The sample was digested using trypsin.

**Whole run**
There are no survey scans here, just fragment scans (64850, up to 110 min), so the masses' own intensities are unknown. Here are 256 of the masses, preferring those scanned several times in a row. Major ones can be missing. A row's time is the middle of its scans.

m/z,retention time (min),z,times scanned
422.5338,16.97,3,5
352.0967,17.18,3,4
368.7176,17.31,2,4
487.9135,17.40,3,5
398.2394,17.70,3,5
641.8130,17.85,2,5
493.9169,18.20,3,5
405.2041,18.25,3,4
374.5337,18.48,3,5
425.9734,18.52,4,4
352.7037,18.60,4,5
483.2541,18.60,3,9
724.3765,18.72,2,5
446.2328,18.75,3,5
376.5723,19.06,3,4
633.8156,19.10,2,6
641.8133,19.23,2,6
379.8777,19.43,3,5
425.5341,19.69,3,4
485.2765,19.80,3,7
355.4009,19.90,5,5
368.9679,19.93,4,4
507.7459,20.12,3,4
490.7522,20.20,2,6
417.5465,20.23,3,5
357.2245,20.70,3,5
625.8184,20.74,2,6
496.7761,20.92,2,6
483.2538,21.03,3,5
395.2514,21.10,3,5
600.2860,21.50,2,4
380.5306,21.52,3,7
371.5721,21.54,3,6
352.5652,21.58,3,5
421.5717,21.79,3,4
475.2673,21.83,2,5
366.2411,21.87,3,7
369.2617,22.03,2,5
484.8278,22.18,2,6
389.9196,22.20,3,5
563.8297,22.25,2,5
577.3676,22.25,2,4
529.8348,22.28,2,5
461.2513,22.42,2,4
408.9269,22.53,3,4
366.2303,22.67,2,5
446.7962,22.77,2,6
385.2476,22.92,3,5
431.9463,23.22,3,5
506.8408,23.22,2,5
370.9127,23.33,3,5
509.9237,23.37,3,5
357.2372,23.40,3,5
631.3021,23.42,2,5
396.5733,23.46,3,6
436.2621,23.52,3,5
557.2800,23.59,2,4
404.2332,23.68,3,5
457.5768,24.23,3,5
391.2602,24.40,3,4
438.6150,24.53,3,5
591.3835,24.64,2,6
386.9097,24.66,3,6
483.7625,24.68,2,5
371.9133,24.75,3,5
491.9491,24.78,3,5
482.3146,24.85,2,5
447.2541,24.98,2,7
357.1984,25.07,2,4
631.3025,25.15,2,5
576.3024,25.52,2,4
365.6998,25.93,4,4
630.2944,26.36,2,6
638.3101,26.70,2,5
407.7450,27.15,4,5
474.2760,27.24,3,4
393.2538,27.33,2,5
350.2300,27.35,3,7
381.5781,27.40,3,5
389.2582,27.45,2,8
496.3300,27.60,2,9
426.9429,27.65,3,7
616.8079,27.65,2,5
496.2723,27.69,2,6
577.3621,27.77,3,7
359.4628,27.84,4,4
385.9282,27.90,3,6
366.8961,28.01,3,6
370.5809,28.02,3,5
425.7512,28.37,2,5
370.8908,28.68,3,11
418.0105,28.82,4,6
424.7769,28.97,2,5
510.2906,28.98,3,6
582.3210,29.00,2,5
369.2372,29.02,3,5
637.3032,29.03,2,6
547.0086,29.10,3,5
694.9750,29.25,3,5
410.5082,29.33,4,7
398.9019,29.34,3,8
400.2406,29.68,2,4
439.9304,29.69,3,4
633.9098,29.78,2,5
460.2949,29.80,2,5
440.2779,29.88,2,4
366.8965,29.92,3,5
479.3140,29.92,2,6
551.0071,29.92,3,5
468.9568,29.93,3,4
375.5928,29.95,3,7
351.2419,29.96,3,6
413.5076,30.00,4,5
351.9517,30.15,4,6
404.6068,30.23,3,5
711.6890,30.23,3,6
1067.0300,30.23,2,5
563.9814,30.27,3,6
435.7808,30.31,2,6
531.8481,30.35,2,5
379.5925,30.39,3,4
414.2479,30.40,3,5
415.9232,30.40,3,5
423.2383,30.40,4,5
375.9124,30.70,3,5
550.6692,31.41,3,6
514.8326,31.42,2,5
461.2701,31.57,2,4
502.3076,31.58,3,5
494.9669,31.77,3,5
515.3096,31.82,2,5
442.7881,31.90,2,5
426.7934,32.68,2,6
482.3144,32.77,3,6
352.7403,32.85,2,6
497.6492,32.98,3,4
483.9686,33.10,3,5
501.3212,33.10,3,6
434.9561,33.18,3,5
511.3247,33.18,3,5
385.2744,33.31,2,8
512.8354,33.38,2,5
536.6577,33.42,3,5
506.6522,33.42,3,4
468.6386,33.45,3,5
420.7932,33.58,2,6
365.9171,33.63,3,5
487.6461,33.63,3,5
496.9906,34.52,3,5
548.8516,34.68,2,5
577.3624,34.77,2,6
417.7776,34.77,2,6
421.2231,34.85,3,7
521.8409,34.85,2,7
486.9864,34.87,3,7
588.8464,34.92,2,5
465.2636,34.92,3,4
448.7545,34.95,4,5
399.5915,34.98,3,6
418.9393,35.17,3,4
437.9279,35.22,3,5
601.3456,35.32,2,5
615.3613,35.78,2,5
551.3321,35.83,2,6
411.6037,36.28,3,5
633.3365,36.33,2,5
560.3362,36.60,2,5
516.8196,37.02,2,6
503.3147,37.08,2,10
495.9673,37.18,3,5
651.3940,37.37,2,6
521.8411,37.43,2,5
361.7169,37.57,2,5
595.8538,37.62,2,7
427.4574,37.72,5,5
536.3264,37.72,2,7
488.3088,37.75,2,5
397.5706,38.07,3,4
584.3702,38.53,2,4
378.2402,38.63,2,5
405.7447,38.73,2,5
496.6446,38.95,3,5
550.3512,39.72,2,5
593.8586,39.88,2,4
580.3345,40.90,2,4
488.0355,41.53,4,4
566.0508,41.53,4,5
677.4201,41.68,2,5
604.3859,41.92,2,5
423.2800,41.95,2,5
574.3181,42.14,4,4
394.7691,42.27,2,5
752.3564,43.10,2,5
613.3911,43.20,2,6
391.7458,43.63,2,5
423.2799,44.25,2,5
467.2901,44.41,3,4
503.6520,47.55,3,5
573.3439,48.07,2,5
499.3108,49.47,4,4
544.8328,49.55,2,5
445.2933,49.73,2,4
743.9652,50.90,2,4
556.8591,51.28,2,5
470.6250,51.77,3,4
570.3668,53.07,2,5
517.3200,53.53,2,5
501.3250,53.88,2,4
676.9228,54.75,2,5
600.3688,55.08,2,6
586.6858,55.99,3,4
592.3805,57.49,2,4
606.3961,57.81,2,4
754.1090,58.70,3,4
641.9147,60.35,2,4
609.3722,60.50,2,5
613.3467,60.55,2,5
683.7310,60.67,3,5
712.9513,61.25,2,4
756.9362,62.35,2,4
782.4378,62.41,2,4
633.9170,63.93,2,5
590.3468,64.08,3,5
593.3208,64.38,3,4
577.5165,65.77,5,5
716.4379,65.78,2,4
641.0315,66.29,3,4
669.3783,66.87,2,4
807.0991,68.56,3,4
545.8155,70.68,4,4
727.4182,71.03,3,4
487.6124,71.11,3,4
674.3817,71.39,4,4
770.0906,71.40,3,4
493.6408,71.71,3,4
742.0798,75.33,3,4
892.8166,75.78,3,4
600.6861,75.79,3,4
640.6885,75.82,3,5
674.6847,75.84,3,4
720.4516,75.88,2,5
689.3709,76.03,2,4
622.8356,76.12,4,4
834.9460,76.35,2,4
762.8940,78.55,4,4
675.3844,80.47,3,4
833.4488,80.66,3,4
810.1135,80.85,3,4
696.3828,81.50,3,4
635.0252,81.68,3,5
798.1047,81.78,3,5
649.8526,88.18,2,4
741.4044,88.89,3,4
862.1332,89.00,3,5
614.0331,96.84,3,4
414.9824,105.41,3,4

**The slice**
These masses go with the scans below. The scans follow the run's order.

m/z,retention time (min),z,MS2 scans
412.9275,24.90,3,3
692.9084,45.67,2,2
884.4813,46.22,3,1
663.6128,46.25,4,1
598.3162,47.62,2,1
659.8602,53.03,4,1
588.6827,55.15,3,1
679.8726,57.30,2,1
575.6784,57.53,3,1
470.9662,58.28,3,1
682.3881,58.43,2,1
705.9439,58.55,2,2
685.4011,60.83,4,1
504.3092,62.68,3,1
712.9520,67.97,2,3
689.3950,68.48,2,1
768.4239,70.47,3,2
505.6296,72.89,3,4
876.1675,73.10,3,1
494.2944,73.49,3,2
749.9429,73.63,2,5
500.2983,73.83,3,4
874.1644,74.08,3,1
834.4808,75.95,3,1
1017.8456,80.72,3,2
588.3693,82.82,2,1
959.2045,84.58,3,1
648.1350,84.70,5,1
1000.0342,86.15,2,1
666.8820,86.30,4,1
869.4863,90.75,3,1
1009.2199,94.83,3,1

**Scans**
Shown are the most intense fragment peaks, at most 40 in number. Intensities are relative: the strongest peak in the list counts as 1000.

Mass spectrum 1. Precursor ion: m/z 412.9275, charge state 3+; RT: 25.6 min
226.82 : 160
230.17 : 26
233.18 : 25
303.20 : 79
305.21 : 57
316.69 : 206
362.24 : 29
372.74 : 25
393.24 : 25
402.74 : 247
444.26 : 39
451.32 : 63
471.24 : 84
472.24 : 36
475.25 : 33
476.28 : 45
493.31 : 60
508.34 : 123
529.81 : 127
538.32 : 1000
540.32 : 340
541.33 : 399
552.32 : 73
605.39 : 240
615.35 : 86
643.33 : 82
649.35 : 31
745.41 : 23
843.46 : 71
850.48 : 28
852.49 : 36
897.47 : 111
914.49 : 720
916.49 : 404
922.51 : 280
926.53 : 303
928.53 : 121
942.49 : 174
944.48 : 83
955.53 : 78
Ion assignments: y1 451.32, y2 508.34, y3 605.39, y3++ 303.20, b1 362.24, b3 476.28, b4++ 316.69, y4-NH3++ 372.74, b4-NH3 615.35, tag ion 305.21
Rank 1: [TMTpro]-GGGRPGK[TMTpro] [probable]

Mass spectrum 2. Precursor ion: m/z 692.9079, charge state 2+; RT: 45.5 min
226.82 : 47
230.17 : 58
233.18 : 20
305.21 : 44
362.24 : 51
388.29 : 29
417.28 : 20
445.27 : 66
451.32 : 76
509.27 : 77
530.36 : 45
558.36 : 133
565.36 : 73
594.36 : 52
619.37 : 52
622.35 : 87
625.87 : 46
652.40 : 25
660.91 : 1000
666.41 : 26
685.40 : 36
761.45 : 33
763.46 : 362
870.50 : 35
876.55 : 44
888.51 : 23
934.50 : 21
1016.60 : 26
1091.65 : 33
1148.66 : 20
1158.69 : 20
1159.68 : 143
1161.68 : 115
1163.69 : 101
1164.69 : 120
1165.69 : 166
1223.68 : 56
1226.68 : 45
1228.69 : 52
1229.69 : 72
Ion assignments: y1 451.32, y2 565.36, y3 666.41, y4 763.46, y5 876.55, b1 362.24, b2 509.27, b3 622.35, b6 934.50, b2-CH4SO 445.27, b3-CH4SO 558.36, b6-CH4SO 870.50, a3 594.36, precursor-CH4SO++ 660.91, tag ion 305.21
Rank 1: [TMTpro]-GM[Oxidation]LPTNK[TMTpro] [confident]

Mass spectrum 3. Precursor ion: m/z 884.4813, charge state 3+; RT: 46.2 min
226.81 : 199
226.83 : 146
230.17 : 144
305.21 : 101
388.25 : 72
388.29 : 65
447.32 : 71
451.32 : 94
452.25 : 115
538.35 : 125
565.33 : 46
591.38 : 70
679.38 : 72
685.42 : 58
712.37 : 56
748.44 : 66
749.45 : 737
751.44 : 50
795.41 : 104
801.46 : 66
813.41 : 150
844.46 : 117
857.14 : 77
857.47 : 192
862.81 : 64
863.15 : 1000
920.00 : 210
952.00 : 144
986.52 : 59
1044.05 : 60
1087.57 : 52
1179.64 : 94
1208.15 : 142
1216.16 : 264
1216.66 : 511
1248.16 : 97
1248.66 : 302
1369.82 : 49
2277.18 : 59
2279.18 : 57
Ion assignments: y1 451.32, y2 538.35, y4 749.45, y5++ 591.38, y7 1369.82, y7++ 685.42, y9++ 801.46, y13++ 1044.05, b1 452.25, b2 565.33, b3 679.38, b11++ 952.00, y10-NH3++ 857.47, b6-CH4SO 986.52, b7-CH4SO 1087.57, precursor-CH4SO+++ 863.15, tag ion 305.21
Rank 1: [TMTpro]-M[Oxidation]INQNETMTSK[TMTpro]PNSK[TMTpro] [confident]

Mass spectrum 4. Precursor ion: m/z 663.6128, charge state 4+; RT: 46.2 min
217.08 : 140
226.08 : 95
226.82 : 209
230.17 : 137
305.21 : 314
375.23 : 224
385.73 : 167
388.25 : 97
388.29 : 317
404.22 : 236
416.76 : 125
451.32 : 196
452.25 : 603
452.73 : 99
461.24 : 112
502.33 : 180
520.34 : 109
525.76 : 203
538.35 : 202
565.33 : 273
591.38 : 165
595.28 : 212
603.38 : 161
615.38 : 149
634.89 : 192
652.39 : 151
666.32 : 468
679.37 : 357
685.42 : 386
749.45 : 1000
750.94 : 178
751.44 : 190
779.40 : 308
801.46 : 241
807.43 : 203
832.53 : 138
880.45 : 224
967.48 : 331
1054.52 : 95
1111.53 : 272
The same neutral mass as scan 3, in a different charge state and at about the same time. Shared peaks include scan 3's b2, b3, y1, y2, y4, y5++, y7++ and y9++.
Ion assignments: y1 451.32, y2 538.35, y3 652.39, y4 749.45, y4++ 375.23, y5++ 591.38, y6++ 634.89, y7++ 685.42, y8++ 750.94, y9++ 801.46, b1 452.25, b2 565.33, b3 679.37, b4 807.43, y2-H2O 520.34, b3-CH4SO 615.38, tag ion 305.21, y8++ M+1 751.44
Rank 1: [TMTpro]-M[Oxidation]INQNETMTSK[TMTpro]PNSK[TMTpro] [confident]

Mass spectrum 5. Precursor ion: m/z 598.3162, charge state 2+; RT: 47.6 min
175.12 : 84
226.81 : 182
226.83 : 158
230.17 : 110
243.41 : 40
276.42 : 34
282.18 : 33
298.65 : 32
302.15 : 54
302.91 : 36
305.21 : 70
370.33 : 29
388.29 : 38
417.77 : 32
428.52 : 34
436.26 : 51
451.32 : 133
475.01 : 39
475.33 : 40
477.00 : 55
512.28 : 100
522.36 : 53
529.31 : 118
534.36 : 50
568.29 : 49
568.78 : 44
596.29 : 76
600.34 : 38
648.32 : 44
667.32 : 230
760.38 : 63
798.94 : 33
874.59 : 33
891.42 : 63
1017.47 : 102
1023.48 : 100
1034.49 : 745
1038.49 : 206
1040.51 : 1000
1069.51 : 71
Ion assignments: y1 175.12, y5 529.31, y6 600.34, y7 760.38, b1 436.26, b2 596.29, b3 667.32, y3-NH3 302.15, y5-NH3 512.28, a2 568.29, tag ion 305.21
Rank 1: [TMTpro]-MC[Carbamidomethyl]APLGSR [confident]

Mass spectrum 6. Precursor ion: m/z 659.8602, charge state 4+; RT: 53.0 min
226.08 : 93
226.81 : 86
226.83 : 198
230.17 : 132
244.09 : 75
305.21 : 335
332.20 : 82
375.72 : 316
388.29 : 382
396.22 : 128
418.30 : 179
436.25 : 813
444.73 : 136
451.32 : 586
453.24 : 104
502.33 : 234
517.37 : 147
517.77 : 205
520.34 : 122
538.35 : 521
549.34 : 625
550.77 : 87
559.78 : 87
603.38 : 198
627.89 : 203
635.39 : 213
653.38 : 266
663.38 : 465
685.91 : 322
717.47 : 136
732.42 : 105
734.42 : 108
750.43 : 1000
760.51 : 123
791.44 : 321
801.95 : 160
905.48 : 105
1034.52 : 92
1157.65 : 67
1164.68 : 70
Ion assignments: y1 451.32, y2 538.35, y3 653.38, y4 750.43, y4++ 375.72, y6++ 635.39, y7++ 685.91, y9++ 801.95, b1 436.25, b2 549.34, b3 663.38, b4 791.44, b5 905.48, b6 1034.52, y2-H2O 520.34, y4-H2O 732.42, NE-H2O internal 226.08, NE internal 244.09, tag ion 305.21
Rank 1: [TMTpro]-MINQNETMTSK[TMTpro]PN[Deamidated]SK[TMTpro] [confident]

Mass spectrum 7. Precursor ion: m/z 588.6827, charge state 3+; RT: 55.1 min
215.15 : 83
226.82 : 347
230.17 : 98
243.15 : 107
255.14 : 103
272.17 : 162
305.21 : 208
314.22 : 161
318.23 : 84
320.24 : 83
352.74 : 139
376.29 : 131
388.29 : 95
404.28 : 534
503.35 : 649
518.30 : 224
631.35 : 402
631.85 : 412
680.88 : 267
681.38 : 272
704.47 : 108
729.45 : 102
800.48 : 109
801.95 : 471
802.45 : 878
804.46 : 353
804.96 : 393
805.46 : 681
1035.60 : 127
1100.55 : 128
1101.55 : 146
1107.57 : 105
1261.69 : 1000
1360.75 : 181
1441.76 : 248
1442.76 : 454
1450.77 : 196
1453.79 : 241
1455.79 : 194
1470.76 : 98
Ion assignments: y2 272.17, y3 704.47, y3++ 352.74, y6 1035.60, y6++ 518.30, y8 1261.69, y8++ 631.35, y9 1360.75, y9++ 680.88, b1 404.28, b2 503.35, b4 729.45, b5 800.48, y2-NH3 255.14, a1 376.29, tag ion 305.21, y8++ M+1 631.85, y9++ M+1 681.38
Rank 1: [TMTpro]-VVPEAMEK[TMTpro]PR [confident]

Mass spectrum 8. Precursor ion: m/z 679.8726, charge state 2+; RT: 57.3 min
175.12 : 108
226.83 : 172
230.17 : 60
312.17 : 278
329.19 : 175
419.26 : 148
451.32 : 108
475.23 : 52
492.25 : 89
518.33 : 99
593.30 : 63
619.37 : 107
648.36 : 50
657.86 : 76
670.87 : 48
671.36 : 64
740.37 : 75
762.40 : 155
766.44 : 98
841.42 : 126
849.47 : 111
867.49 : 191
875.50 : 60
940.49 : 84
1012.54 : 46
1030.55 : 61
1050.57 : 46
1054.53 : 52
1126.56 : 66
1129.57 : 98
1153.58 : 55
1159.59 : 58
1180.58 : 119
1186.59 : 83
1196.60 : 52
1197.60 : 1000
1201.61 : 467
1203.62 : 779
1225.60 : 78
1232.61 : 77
Ion assignments: y1 175.12, y3 329.19, y4 492.25, y5 593.30, y6 740.37, y7 841.42, y8 940.49, b1 419.26, b2 518.33, b3 619.37, b4 766.44, b5 867.49, b6 1030.55, y3-NH3 312.17, y4-NH3 475.23, b5-H2O 849.47, b6-H2O 1012.54, precursor-H2O++ 670.87, precursor-NH3++ 671.36
Rank 1: [TMTpro]-NVTFTYPGR [confident]

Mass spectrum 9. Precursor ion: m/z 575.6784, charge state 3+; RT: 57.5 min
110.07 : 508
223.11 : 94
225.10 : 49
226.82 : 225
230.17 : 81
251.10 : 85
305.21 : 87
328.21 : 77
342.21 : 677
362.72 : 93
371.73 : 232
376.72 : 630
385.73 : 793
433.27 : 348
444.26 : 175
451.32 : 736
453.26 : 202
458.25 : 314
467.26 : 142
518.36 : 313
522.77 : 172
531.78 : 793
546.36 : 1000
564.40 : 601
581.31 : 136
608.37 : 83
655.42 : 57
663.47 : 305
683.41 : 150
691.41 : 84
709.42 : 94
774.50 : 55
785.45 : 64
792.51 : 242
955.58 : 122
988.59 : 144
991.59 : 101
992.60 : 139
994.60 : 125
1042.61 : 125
Ion assignments: y1 451.32, y2 564.40, y3 663.47, y4 792.51, y5 955.58, y6 1042.61, b2 433.27, b3 546.36, b4 683.41, b4++ 342.21, b5++ 385.73, b6++ 467.26, b7++ 531.78, b8++ 581.31, y4-H2O 774.50, b5-H2O++ 376.72, b6-H2O++ 458.25, b7-H2O++ 522.77, a3 518.36, a4 655.42, SY-CO internal 223.11, HS internal 225.10, SY internal 251.10, H immonium 110.07, tag ion 305.21
Rank 1: [TMTpro]-AGIHSYEVLK[TMTpro] [confident]

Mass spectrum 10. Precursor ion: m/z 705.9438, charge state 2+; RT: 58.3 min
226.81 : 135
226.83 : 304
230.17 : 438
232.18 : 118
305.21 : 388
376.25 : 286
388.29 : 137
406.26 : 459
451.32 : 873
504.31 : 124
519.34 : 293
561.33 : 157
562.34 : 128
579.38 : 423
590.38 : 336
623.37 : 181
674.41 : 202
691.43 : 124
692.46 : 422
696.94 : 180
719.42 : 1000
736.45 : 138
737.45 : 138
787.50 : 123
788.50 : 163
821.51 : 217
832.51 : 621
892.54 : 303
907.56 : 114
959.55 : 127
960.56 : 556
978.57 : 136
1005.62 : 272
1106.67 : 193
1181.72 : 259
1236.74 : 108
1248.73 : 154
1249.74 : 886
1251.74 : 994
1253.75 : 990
Ion assignments: y1 451.32, y2 579.38, y3 692.46, y4 821.51, y5 892.54, y6 1005.62, b1 406.26, b2 519.34, b3 590.38, b4 719.42, b5 832.51, b6 960.56, a4 691.43, precursor-H2O++ 696.94, tag ion 305.21
Rank 1: [TMTpro]-TLAEIQK[TMTpro] [confident]
Probably mixed in: [TMTpro]-AQGILGDK[TMTpro]/2 at m/z 705.43, with b2 504.31, b3 561.33, y3 623.37, b4 674.41, y4 736.45, b5 787.50, b7 959.55

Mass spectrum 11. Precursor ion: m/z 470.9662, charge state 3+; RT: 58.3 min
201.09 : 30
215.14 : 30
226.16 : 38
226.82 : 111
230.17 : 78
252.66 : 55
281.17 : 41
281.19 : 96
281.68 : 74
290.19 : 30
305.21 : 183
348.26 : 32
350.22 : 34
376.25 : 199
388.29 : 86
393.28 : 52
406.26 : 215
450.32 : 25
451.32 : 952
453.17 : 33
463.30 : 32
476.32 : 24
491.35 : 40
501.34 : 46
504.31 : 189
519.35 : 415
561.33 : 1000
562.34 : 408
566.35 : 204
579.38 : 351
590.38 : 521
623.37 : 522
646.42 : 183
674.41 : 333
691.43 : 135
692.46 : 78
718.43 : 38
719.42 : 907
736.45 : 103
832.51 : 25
Same neutral mass as scan 10, at another charge and at about the same time. Shared peaks include scan 10's b1, b2, b3, b4, b5, y1, y2 and y3.
Ion assignments: y1 451.32, y1++ 226.16, y2 579.38, y2++ 290.19, y3 692.46, b1 406.26, b2 519.35, b3 590.38, b4 719.42, b5 832.51, y2-NH3++ 281.68, b2-H2O 501.34, a2 491.35, a4 691.43, AE internal 201.09, tag ion 305.21
Rank 1: [TMTpro]-TLAEIQK[TMTpro] [confident]
Probably mixed in: [TMTpro]-AQGILGDK[TMTpro]/3 at m/z 470.62, with b2 504.31, b3 561.33, y2 566.35, y3 623.37, b4 674.41, y4 736.45

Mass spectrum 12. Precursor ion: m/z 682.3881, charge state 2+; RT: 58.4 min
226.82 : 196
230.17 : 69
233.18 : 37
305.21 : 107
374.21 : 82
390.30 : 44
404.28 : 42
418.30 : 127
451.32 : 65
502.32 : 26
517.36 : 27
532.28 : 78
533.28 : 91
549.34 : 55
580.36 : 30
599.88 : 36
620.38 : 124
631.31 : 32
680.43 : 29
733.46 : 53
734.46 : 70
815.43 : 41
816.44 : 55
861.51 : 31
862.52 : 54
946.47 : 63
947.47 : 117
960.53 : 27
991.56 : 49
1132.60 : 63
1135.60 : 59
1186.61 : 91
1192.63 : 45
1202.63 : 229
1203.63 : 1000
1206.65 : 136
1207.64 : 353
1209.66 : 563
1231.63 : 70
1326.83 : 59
Ion assignments: y3 374.21, y5 631.31, y7 815.43, y8 946.47, b1 418.30, b2 549.34, b3 620.38, b4 733.46, b5 861.51, a1 390.30, tag ion 305.21
Rank 1: [TMTpro]-LMAIQEQAR [probable]

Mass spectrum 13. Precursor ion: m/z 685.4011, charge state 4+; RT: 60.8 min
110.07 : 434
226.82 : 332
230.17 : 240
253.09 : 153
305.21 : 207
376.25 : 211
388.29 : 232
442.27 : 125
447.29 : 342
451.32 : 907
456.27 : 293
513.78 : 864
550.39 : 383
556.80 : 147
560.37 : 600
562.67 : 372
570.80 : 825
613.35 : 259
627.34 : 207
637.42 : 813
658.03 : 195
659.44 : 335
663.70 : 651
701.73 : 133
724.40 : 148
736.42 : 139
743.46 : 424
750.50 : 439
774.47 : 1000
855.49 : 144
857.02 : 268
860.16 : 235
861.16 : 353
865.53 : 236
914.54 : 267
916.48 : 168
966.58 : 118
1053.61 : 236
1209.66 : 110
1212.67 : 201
Ion assignments: y1 451.32, y2 550.39, y3 637.42, y4 750.50, y5 865.53, y6 966.58, y7 1053.61, y8++ 743.46, y10++ 857.02, y11++ 914.54, b1 376.25, b2 447.29, b3 560.37, b4 659.44, b5 774.47, b6++ 456.27, b7++ 513.78, b8++ 570.80, b9++ 627.34, b10+++ 562.67, b13+++ 663.70, DH internal 253.09, K[TMTpro]STD internal 736.42, H immonium 110.07, tag ion 305.21
Rank 1: [TMTpro]-AALVDHDNIK[TMTpro]STDISVK[TMTpro] [confident]

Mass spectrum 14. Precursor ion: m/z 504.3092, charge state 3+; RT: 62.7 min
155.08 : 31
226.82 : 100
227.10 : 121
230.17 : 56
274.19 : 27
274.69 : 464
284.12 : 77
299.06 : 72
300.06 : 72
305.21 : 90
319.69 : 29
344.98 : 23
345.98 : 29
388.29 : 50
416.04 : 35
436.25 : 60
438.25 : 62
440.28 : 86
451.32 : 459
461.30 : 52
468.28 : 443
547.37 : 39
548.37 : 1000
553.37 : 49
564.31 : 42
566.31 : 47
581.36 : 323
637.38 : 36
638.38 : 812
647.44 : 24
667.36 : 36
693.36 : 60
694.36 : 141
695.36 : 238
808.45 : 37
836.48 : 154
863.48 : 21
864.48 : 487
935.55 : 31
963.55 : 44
Ion assignments: y1 451.32, y2 548.37, y2++ 274.69, y3 647.44, b1 468.28, b2 581.36, b3 638.38, b5 864.48, b6 963.55, a1 440.28, a2 553.37, a5 836.48, a6 935.55, GP internal 155.08, PE internal 227.10, GPE internal 284.12, tag ion 305.21
Rank 1: [TMTpro]-YIGPEVPK[TMTpro] [confident]

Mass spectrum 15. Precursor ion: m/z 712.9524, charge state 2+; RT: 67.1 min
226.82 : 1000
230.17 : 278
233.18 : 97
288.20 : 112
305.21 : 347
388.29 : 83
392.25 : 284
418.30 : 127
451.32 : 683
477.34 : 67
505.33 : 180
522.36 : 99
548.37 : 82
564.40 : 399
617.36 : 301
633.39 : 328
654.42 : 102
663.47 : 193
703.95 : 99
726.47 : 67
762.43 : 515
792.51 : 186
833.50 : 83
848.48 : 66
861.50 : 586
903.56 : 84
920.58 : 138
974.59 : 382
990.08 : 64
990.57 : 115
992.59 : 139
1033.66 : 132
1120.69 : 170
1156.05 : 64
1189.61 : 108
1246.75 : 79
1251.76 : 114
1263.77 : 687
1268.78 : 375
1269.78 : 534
Ion assignments: y1 451.32, y2 564.40, y3 663.47, y4 792.51, y5 920.58, y6 1033.66, b1 392.25, b2 505.33, b3 633.39, b4 762.43, b5 861.50, b6 974.59, y5-NH3 903.56, a2 477.34, a5 833.50, precursor-H2O++ 703.95, tag ion 305.21
Rank 1: [TMTpro]-SLQEVLK[TMTpro] [confident]

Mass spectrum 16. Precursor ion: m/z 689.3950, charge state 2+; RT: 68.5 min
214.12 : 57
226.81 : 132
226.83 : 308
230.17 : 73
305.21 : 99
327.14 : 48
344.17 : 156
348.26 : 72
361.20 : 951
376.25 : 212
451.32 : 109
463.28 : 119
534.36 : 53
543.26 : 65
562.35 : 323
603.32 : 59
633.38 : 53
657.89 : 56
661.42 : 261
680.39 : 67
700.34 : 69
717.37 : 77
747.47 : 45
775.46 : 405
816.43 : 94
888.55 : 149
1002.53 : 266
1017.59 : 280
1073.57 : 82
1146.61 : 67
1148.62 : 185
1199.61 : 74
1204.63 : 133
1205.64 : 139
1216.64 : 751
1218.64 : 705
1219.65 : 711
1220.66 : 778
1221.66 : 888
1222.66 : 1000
Ion assignments: y2 361.20, y4 603.32, y5 717.37, y6 816.43, y8 1002.53, b1 376.25, b2 463.28, b3 562.35, b4 661.42, b5 775.46, b6 888.55, b7 1017.59, y2-NH3 344.17, y5-NH3 700.34, a1 348.26, a3 534.36, a5 747.47, precursor-H2O++ 680.39, NIEW internal 543.26, tag ion 305.21
Rank 1: [TMTpro]-ASVVNIEWR [confident]

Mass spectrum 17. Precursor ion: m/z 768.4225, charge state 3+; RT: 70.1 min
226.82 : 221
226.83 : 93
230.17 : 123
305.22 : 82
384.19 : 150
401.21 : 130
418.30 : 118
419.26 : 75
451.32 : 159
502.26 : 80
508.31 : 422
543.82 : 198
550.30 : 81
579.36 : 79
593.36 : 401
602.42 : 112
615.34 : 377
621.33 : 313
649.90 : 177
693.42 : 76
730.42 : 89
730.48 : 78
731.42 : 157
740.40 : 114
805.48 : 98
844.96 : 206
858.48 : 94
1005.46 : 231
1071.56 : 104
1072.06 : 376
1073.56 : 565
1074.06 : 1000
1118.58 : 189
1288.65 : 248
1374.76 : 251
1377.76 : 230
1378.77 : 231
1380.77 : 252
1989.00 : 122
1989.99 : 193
Ion assignments: y3 401.21, y4 502.26, y5 615.34, y9 1005.46, y12 1288.65, b3++ 508.31, b4++ 543.82, b5++ 593.36, b6++ 649.90, b7++ 693.42, b10++ 844.96, y3-NH3 384.19, tag ion 305.22
Rank 1: [TMTpro]-K[TMTpro]YDAVISGMDITPER [confident]

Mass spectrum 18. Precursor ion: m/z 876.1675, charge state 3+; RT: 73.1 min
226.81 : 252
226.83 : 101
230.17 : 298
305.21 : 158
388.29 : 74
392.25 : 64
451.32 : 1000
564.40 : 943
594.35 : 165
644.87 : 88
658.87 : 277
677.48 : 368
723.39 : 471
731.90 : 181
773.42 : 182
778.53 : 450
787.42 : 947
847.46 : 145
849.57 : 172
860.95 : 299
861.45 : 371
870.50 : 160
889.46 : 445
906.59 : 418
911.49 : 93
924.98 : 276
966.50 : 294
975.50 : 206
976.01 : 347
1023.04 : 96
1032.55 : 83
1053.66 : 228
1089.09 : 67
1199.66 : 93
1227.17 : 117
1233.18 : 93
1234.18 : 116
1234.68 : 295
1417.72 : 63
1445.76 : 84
Ion assignments: y1 451.32, y2 564.40, y3 677.48, y4 778.53, y5 849.57, y6 906.59, y7 1053.66, b1 392.25, b5++ 594.35, b6++ 658.87, b7 1445.76, b7++ 723.39, b8++ 787.42, b9++ 860.95, b10++ 889.46, b11++ 924.98, b12++ 975.50, b12-H2O++ 966.50, b13-H2O++ 1023.04, precursor-NH3+++ 870.50, tag ion 305.21, b9++ M+1 861.45, b12++ M+1 976.01
Rank 1: [TMTpro]-SK[TMTpro]FSEEEQFGATIIK[TMTpro] [confident]

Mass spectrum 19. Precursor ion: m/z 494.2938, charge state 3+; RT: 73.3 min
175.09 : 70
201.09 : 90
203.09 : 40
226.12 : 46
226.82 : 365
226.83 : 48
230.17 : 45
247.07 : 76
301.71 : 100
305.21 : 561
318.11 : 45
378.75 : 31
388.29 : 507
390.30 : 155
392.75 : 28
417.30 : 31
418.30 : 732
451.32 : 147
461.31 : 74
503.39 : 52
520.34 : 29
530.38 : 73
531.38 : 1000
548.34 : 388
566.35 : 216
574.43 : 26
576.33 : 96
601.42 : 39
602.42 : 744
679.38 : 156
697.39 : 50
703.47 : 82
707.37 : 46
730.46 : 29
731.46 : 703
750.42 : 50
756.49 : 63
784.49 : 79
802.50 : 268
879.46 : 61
Ion assignments: y1 451.32, y2 548.34, y3 679.38, y4 750.42, y5 879.46, b1 418.30, b2 531.38, b3 602.42, b4 731.46, b5 802.50, b5-H2O 784.49, a1 390.30, a2 503.39, a3 574.43, a4 703.47, AM-CO internal 175.09, AE internal 201.09, AM internal 203.09, tag ion 305.21
Rank 1: [TMTpro]-LIAEAMD[Dehydrated]K[TMTpro] [probable]

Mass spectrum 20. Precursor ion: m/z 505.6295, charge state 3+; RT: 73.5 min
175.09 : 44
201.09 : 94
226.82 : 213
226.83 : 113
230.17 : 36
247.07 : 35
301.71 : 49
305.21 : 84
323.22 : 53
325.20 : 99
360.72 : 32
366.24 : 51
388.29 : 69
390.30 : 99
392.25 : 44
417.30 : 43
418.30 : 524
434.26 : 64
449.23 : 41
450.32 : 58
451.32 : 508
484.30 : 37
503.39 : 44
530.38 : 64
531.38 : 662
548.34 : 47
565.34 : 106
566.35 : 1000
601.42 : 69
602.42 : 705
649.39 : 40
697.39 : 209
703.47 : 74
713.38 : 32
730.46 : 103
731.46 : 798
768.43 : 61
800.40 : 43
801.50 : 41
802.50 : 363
Against scan 19, this peptide measures about 34.01 Da heavier. Shared peaks include that scan's b1, b2, b3, b4, b5 and y1. Moved by the same mass: scan 19's y3 to 713.38.
Ion assignments: y1 451.32, y2 566.35, y3 713.38, b1 418.30, b2 531.38, b3 602.42, b4 731.46, b5 802.50, y2-H2O 548.34, y3-CH4SO 649.39, a1 390.30, a2 503.39, a4 703.47, precursor-CH4SO+++ 484.30, AE internal 201.09, tag ion 305.21
Rank 1: [TMTpro]-LIAEAM[Oxidation]DK[TMTpro] [confident]

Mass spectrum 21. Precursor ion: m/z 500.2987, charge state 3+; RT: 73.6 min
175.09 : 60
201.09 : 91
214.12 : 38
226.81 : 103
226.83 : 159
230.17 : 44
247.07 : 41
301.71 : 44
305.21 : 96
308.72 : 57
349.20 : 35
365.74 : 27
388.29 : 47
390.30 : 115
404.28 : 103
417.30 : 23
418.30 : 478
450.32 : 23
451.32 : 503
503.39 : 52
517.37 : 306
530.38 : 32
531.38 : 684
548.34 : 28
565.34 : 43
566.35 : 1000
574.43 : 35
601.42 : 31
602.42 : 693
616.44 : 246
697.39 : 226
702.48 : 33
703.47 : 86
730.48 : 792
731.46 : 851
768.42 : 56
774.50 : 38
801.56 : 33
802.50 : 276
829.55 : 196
Compared with scan 20, the neutral mass is about 15.99 Da lighter. The peaks in common include that scan's b1, b2, b3, b4, b5, y1 and y2. Moved by the same mass: that scan's y3 to 697.39.
Ion assignments: y1 451.32, y2 566.35, y3 697.39, y3++ 349.20, y4 768.42, b1 418.30, b2 531.38, b3 602.42, b4 731.46, b5 802.50, y2-H2O 548.34, a1 390.30, a2 503.39, a3 574.43, a4 703.47, a5 774.50, AE internal 201.09, MD internal 247.07, tag ion 305.21
Rank 1: [TMTpro]-LIAEAMDK[TMTpro] [confident]

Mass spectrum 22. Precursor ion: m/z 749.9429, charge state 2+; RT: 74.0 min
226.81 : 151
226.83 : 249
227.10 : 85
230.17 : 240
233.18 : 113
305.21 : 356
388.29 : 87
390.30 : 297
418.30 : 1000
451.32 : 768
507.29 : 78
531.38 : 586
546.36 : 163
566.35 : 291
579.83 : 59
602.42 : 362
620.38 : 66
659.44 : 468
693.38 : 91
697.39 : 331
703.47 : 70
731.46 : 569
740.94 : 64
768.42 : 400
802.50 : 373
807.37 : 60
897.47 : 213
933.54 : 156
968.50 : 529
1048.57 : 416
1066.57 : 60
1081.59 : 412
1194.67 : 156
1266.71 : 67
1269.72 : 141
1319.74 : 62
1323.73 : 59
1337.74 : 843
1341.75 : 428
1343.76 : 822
The same neutral mass as scan 21, in a different charge state and at about the same time. Shared peaks include that scan's b2, b3, b4, b5, y1, y2, y3 and y4.
Ion assignments: y1 451.32, y2 566.35, y3 697.39, y4 768.42, y5 897.47, y6 968.50, y7 1081.59, b1 418.30, b2 531.38, b3 602.42, b4 731.46, b5 802.50, b6 933.54, b7 1048.57, a1 390.30, a4 703.47, precursor-H2O++ 740.94, tag ion 305.21
Rank 1: [TMTpro]-LIAEAMDK[TMTpro] [confident]

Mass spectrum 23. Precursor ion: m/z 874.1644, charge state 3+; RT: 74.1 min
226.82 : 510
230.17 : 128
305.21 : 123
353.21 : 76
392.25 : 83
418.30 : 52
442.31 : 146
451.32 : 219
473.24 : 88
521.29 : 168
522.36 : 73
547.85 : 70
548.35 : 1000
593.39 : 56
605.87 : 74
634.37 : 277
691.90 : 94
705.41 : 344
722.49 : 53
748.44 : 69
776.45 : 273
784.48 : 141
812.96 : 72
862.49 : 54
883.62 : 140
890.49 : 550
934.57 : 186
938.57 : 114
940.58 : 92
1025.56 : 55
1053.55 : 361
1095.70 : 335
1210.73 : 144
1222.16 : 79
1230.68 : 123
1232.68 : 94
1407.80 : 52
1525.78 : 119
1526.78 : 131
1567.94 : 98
Ion assignments: y1 451.32, y2 883.62, y2++ 442.31, y4 1095.70, y4++ 548.35, y5 1210.73, y5++ 605.87, y8 1567.94, y8++ 784.48, b1 392.25, b2 521.29, b3 634.37, b4 705.41, b5 776.45, b6 890.49, b7 1053.55, b11 1525.78, a6 862.49, a7 1025.56, PFID internal 473.24, tag ion 305.21, b11 M+1 1526.78
Rank 1: [TMTpro]-SELAANYPFIDPDK[TMTpro]K[TMTpro] [confident]

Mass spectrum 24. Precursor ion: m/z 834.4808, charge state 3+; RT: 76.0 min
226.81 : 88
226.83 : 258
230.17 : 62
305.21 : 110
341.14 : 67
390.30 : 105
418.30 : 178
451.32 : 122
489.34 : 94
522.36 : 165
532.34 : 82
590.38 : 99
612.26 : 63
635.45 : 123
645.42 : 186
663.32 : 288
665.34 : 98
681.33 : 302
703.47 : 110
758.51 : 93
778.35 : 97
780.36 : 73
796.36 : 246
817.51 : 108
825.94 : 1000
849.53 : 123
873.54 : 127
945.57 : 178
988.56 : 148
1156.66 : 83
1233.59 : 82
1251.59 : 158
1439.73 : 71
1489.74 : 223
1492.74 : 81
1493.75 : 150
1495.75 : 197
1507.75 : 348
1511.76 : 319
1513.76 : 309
Ion assignments: y1 451.32, y2 522.36, y3 635.45, y5 849.53, b2 489.34, b3 590.38, b4 703.47, b5 817.51, b6 945.57, b8 1156.66, tag ion 305.21
Rank 1: [TMTpro]-AITLNQPNPQDGVDVLAK[TMTpro] [confident]

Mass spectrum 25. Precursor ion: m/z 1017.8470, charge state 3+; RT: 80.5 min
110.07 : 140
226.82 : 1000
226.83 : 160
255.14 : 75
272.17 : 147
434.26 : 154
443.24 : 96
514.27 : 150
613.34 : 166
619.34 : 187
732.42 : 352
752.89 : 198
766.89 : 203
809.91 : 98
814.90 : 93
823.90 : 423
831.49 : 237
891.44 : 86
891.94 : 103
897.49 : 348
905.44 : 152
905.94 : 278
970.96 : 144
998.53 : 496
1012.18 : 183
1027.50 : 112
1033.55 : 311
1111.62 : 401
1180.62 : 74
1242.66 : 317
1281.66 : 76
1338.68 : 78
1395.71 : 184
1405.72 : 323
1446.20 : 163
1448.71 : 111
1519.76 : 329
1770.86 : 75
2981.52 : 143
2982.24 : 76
Ion assignments: y2 272.17, y4 443.24, y5 514.27, y6 613.34, y9 897.49, y10 998.53, y11 1111.62, y12 1242.66, y13 1405.72, y14 1519.76, y17 1770.86, b1 434.26, b4 619.34, b5 732.42, b6 831.49, b8 1033.55, b9 1180.62, b10 1281.66, b11 1338.68, b12 1395.71, b13++ 766.89, b14++ 823.90, b15++ 905.44, b16++ 970.96, b17++ 1027.50, y2-NH3 255.14, b14-H2O++ 814.90, precursor-NH3+++ 1012.18, H immonium 110.07, b15++ M+1 905.94
Rank 1: [TMTpro]-EAGGIVSDFTGGHNYMLTGNIVAGNPR [confident]

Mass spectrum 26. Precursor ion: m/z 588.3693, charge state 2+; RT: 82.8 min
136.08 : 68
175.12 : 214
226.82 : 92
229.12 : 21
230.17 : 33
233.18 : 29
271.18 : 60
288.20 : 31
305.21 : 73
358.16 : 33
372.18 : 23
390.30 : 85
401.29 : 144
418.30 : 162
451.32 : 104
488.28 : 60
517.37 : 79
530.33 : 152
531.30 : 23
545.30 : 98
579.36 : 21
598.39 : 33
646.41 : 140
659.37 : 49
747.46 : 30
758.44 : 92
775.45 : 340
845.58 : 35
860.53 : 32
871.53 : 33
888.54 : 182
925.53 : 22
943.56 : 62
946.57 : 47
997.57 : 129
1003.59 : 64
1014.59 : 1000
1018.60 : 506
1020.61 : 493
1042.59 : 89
Ion assignments: y1 175.12, y2 288.20, y3 401.29, y4 530.33, y5 659.37, y6 758.44, b1 418.30, b2 517.37, b3 646.41, b4 775.45, b5 888.54, y2-NH3 271.18, a1 390.30, precursor-H2O++ 579.36, VEE internal 358.16, EEL internal 372.18, tag ion 305.21
Rank 1: [TMTpro]-IVEELLR [confident]

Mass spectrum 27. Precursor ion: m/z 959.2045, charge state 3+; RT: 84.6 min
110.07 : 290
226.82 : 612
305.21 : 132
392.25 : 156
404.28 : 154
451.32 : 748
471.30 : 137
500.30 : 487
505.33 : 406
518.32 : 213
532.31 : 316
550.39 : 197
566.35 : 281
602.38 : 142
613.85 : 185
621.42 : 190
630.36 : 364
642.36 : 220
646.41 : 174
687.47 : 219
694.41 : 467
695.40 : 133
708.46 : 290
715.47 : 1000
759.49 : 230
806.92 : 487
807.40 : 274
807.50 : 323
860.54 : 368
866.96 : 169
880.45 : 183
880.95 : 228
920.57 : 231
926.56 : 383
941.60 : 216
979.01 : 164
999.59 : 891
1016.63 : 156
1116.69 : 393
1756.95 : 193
Ion assignments: y1 451.32, y2 566.35, y3 694.41, y5 920.57, y7 1116.69, b1 392.25, b2 505.33, b3 602.38, b4 715.47, b6 926.56, b7++ 532.31, b8++ 613.85, b9++ 642.36, b12++ 806.92, b13++ 880.45, a4 687.47, H immonium 110.07, tag ion 305.21, b13++ M+1 880.95
Rank 1: [TMTpro]-SLPIPNHYGVDDFPVIIQDK[TMTpro] [probable]

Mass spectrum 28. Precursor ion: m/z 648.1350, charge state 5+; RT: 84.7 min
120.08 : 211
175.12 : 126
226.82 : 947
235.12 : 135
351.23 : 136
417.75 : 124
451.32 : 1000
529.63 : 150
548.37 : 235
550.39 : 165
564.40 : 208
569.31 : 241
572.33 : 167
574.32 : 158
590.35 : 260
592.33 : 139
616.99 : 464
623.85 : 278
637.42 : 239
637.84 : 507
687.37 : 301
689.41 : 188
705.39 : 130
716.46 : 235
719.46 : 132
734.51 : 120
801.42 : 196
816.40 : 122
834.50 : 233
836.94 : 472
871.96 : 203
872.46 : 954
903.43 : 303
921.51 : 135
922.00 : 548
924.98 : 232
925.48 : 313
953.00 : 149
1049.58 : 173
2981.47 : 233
Ion assignments: y1 175.12, y4 572.33, y6 816.40, y7 903.43, b3 590.35, b4 689.41, b8++ 569.31, b9++ 637.84, b12+++ 529.63, b14++ 924.98, b14+++ 616.99, F immonium 120.08, b14++ M+1 925.48
Rank 1: [TMTpro]-GLDVPHVDHVVNFDLPFQSEDFLHR [probable]

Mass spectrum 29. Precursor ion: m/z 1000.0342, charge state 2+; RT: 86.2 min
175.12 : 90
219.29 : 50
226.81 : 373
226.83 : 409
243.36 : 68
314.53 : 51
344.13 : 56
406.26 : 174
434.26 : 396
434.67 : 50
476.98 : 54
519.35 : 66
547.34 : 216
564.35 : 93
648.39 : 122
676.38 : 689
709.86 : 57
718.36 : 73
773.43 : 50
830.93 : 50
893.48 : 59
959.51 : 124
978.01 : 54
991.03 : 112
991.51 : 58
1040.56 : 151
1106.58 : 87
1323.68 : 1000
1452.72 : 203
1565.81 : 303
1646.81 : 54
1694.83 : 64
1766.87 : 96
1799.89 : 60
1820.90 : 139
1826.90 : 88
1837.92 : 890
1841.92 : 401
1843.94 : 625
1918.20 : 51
Ion assignments: y1 175.12, y4 564.35, y7 893.48, y8 1040.56, y10 1323.68, y11 1452.72, y12 1565.81, b1 434.26, b2 547.34, b3 676.38, b5 959.51, b6 1106.58, y11-NH3++ 718.36, b11-NH3 1694.83, a1 406.26, a2 519.35, a3 648.39, precursor-H2O++ 991.03, precursor-NH3++ 991.51
Rank 1: [TMTpro]-EIEPWFNNTYILR [confident]

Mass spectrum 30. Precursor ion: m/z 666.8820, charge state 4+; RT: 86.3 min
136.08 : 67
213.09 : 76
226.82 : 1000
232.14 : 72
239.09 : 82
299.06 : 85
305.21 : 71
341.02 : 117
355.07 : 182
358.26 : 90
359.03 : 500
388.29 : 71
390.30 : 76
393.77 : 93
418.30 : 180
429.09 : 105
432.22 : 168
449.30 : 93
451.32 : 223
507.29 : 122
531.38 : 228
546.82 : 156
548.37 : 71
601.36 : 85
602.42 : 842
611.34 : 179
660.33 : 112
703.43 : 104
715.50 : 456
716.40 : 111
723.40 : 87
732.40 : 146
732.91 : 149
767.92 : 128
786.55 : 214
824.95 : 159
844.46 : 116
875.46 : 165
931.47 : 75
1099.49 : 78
Ion assignments: y2 232.14, y4 432.22, y6 660.33, y7++ 546.82, y8++ 611.34, y10++ 732.40, y11++ 767.92, y12++ 824.95, y13++ 875.46, b1 418.30, b2 531.38, b3 602.42, b4 715.50, b5 786.55, y10-H2O++ 723.40, y14-NH3++ 931.47, a1 390.30, tag ion 305.21, y10++ M+1 732.91
Rank 1: [TMTpro]-ILALAETNAELEK[TMTpro]LDAEGR [confident]

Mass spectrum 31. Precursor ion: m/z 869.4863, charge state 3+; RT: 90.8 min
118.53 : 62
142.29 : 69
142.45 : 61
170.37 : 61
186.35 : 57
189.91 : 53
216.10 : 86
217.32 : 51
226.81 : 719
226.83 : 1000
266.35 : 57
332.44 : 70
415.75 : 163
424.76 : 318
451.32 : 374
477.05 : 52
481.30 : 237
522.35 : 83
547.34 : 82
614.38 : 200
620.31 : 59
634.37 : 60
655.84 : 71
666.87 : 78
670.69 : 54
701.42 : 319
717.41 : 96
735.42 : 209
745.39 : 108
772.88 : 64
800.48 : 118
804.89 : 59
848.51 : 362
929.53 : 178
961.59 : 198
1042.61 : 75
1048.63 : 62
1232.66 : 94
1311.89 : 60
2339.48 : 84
Ion assignments: y1 451.32, y2 614.38, y3 701.42, y4 800.48, y5 929.53, y6 1042.61, b2 547.34, b3 634.37, b4 735.42, b5 848.51, b6 961.59, b7 1048.63, b4-H2O 717.41, b9-H2O 1232.66
Rank 1: [TMTpro]-EISTLISDSVSQIEVSYK[TMTpro] [confident]

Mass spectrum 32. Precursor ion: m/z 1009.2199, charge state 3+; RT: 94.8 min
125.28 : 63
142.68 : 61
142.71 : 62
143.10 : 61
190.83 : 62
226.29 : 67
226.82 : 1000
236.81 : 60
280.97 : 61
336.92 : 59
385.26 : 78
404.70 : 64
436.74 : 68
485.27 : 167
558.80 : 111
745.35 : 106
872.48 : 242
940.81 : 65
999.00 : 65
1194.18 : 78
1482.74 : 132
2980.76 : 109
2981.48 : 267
Ion assignments: no assignments
Rank 1: unassigned

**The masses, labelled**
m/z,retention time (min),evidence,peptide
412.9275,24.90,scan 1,[TMTpro]-GGGRPGK[TMTpro]
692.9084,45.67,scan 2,[TMTpro]-GM[Oxidation]LPTNK[TMTpro]
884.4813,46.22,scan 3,[TMTpro]-M[Oxidation]INQNETMTSK[TMTpro]PNSK[TMTpro]
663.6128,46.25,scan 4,[TMTpro]-M[Oxidation]INQNETMTSK[TMTpro]PNSK[TMTpro]
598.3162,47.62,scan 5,[TMTpro]-MC[Carbamidomethyl]APLGSR
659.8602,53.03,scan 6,[TMTpro]-MINQNETMTSK[TMTpro]PN[Deamidated]SK[TMTpro]
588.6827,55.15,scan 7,[TMTpro]-VVPEAMEK[TMTpro]PR
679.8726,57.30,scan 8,[TMTpro]-NVTFTYPGR
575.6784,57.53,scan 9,[TMTpro]-AGIHSYEVLK[TMTpro]
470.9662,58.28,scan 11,[TMTpro]-TLAEIQK[TMTpro]
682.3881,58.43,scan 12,[TMTpro]-LMAIQEQAR
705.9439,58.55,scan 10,[TMTpro]-TLAEIQK[TMTpro]
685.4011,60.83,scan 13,[TMTpro]-AALVDHDNIK[TMTpro]STDISVK[TMTpro]
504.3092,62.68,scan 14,[TMTpro]-YIGPEVPK[TMTpro]
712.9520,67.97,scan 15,[TMTpro]-SLQEVLK[TMTpro]
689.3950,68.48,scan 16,[TMTpro]-ASVVNIEWR
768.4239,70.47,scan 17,[TMTpro]-K[TMTpro]YDAVISGMDITPER
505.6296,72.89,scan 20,[TMTpro]-LIAEAM[Oxidation]DK[TMTpro]
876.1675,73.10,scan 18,[TMTpro]-SK[TMTpro]FSEEEQFGATIIK[TMTpro]
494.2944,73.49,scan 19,[TMTpro]-LIAEAMD[Dehydrated]K[TMTpro]
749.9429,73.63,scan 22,[TMTpro]-LIAEAMDK[TMTpro]
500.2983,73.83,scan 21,[TMTpro]-LIAEAMDK[TMTpro]
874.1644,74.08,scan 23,[TMTpro]-SELAANYPFIDPDK[TMTpro]K[TMTpro]
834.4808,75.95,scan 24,[TMTpro]-AITLNQPNPQDGVDVLAK[TMTpro]
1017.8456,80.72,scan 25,[TMTpro]-EAGGIVSDFTGGHNYMLTGNIVAGNPR
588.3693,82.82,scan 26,[TMTpro]-IVEELLR
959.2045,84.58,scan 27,[TMTpro]-SLPIPNHYGVDDFPVIIQDK[TMTpro]
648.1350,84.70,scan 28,[TMTpro]-GLDVPHVDHVVNFDLPFQSEDFLHR
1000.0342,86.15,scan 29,[TMTpro]-EIEPWFNNTYILR
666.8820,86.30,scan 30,[TMTpro]-ILALAETNAELEK[TMTpro]LDAEGR
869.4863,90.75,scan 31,[TMTpro]-EISTLISDSVSQIEVSYK[TMTpro]
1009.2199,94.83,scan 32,unknown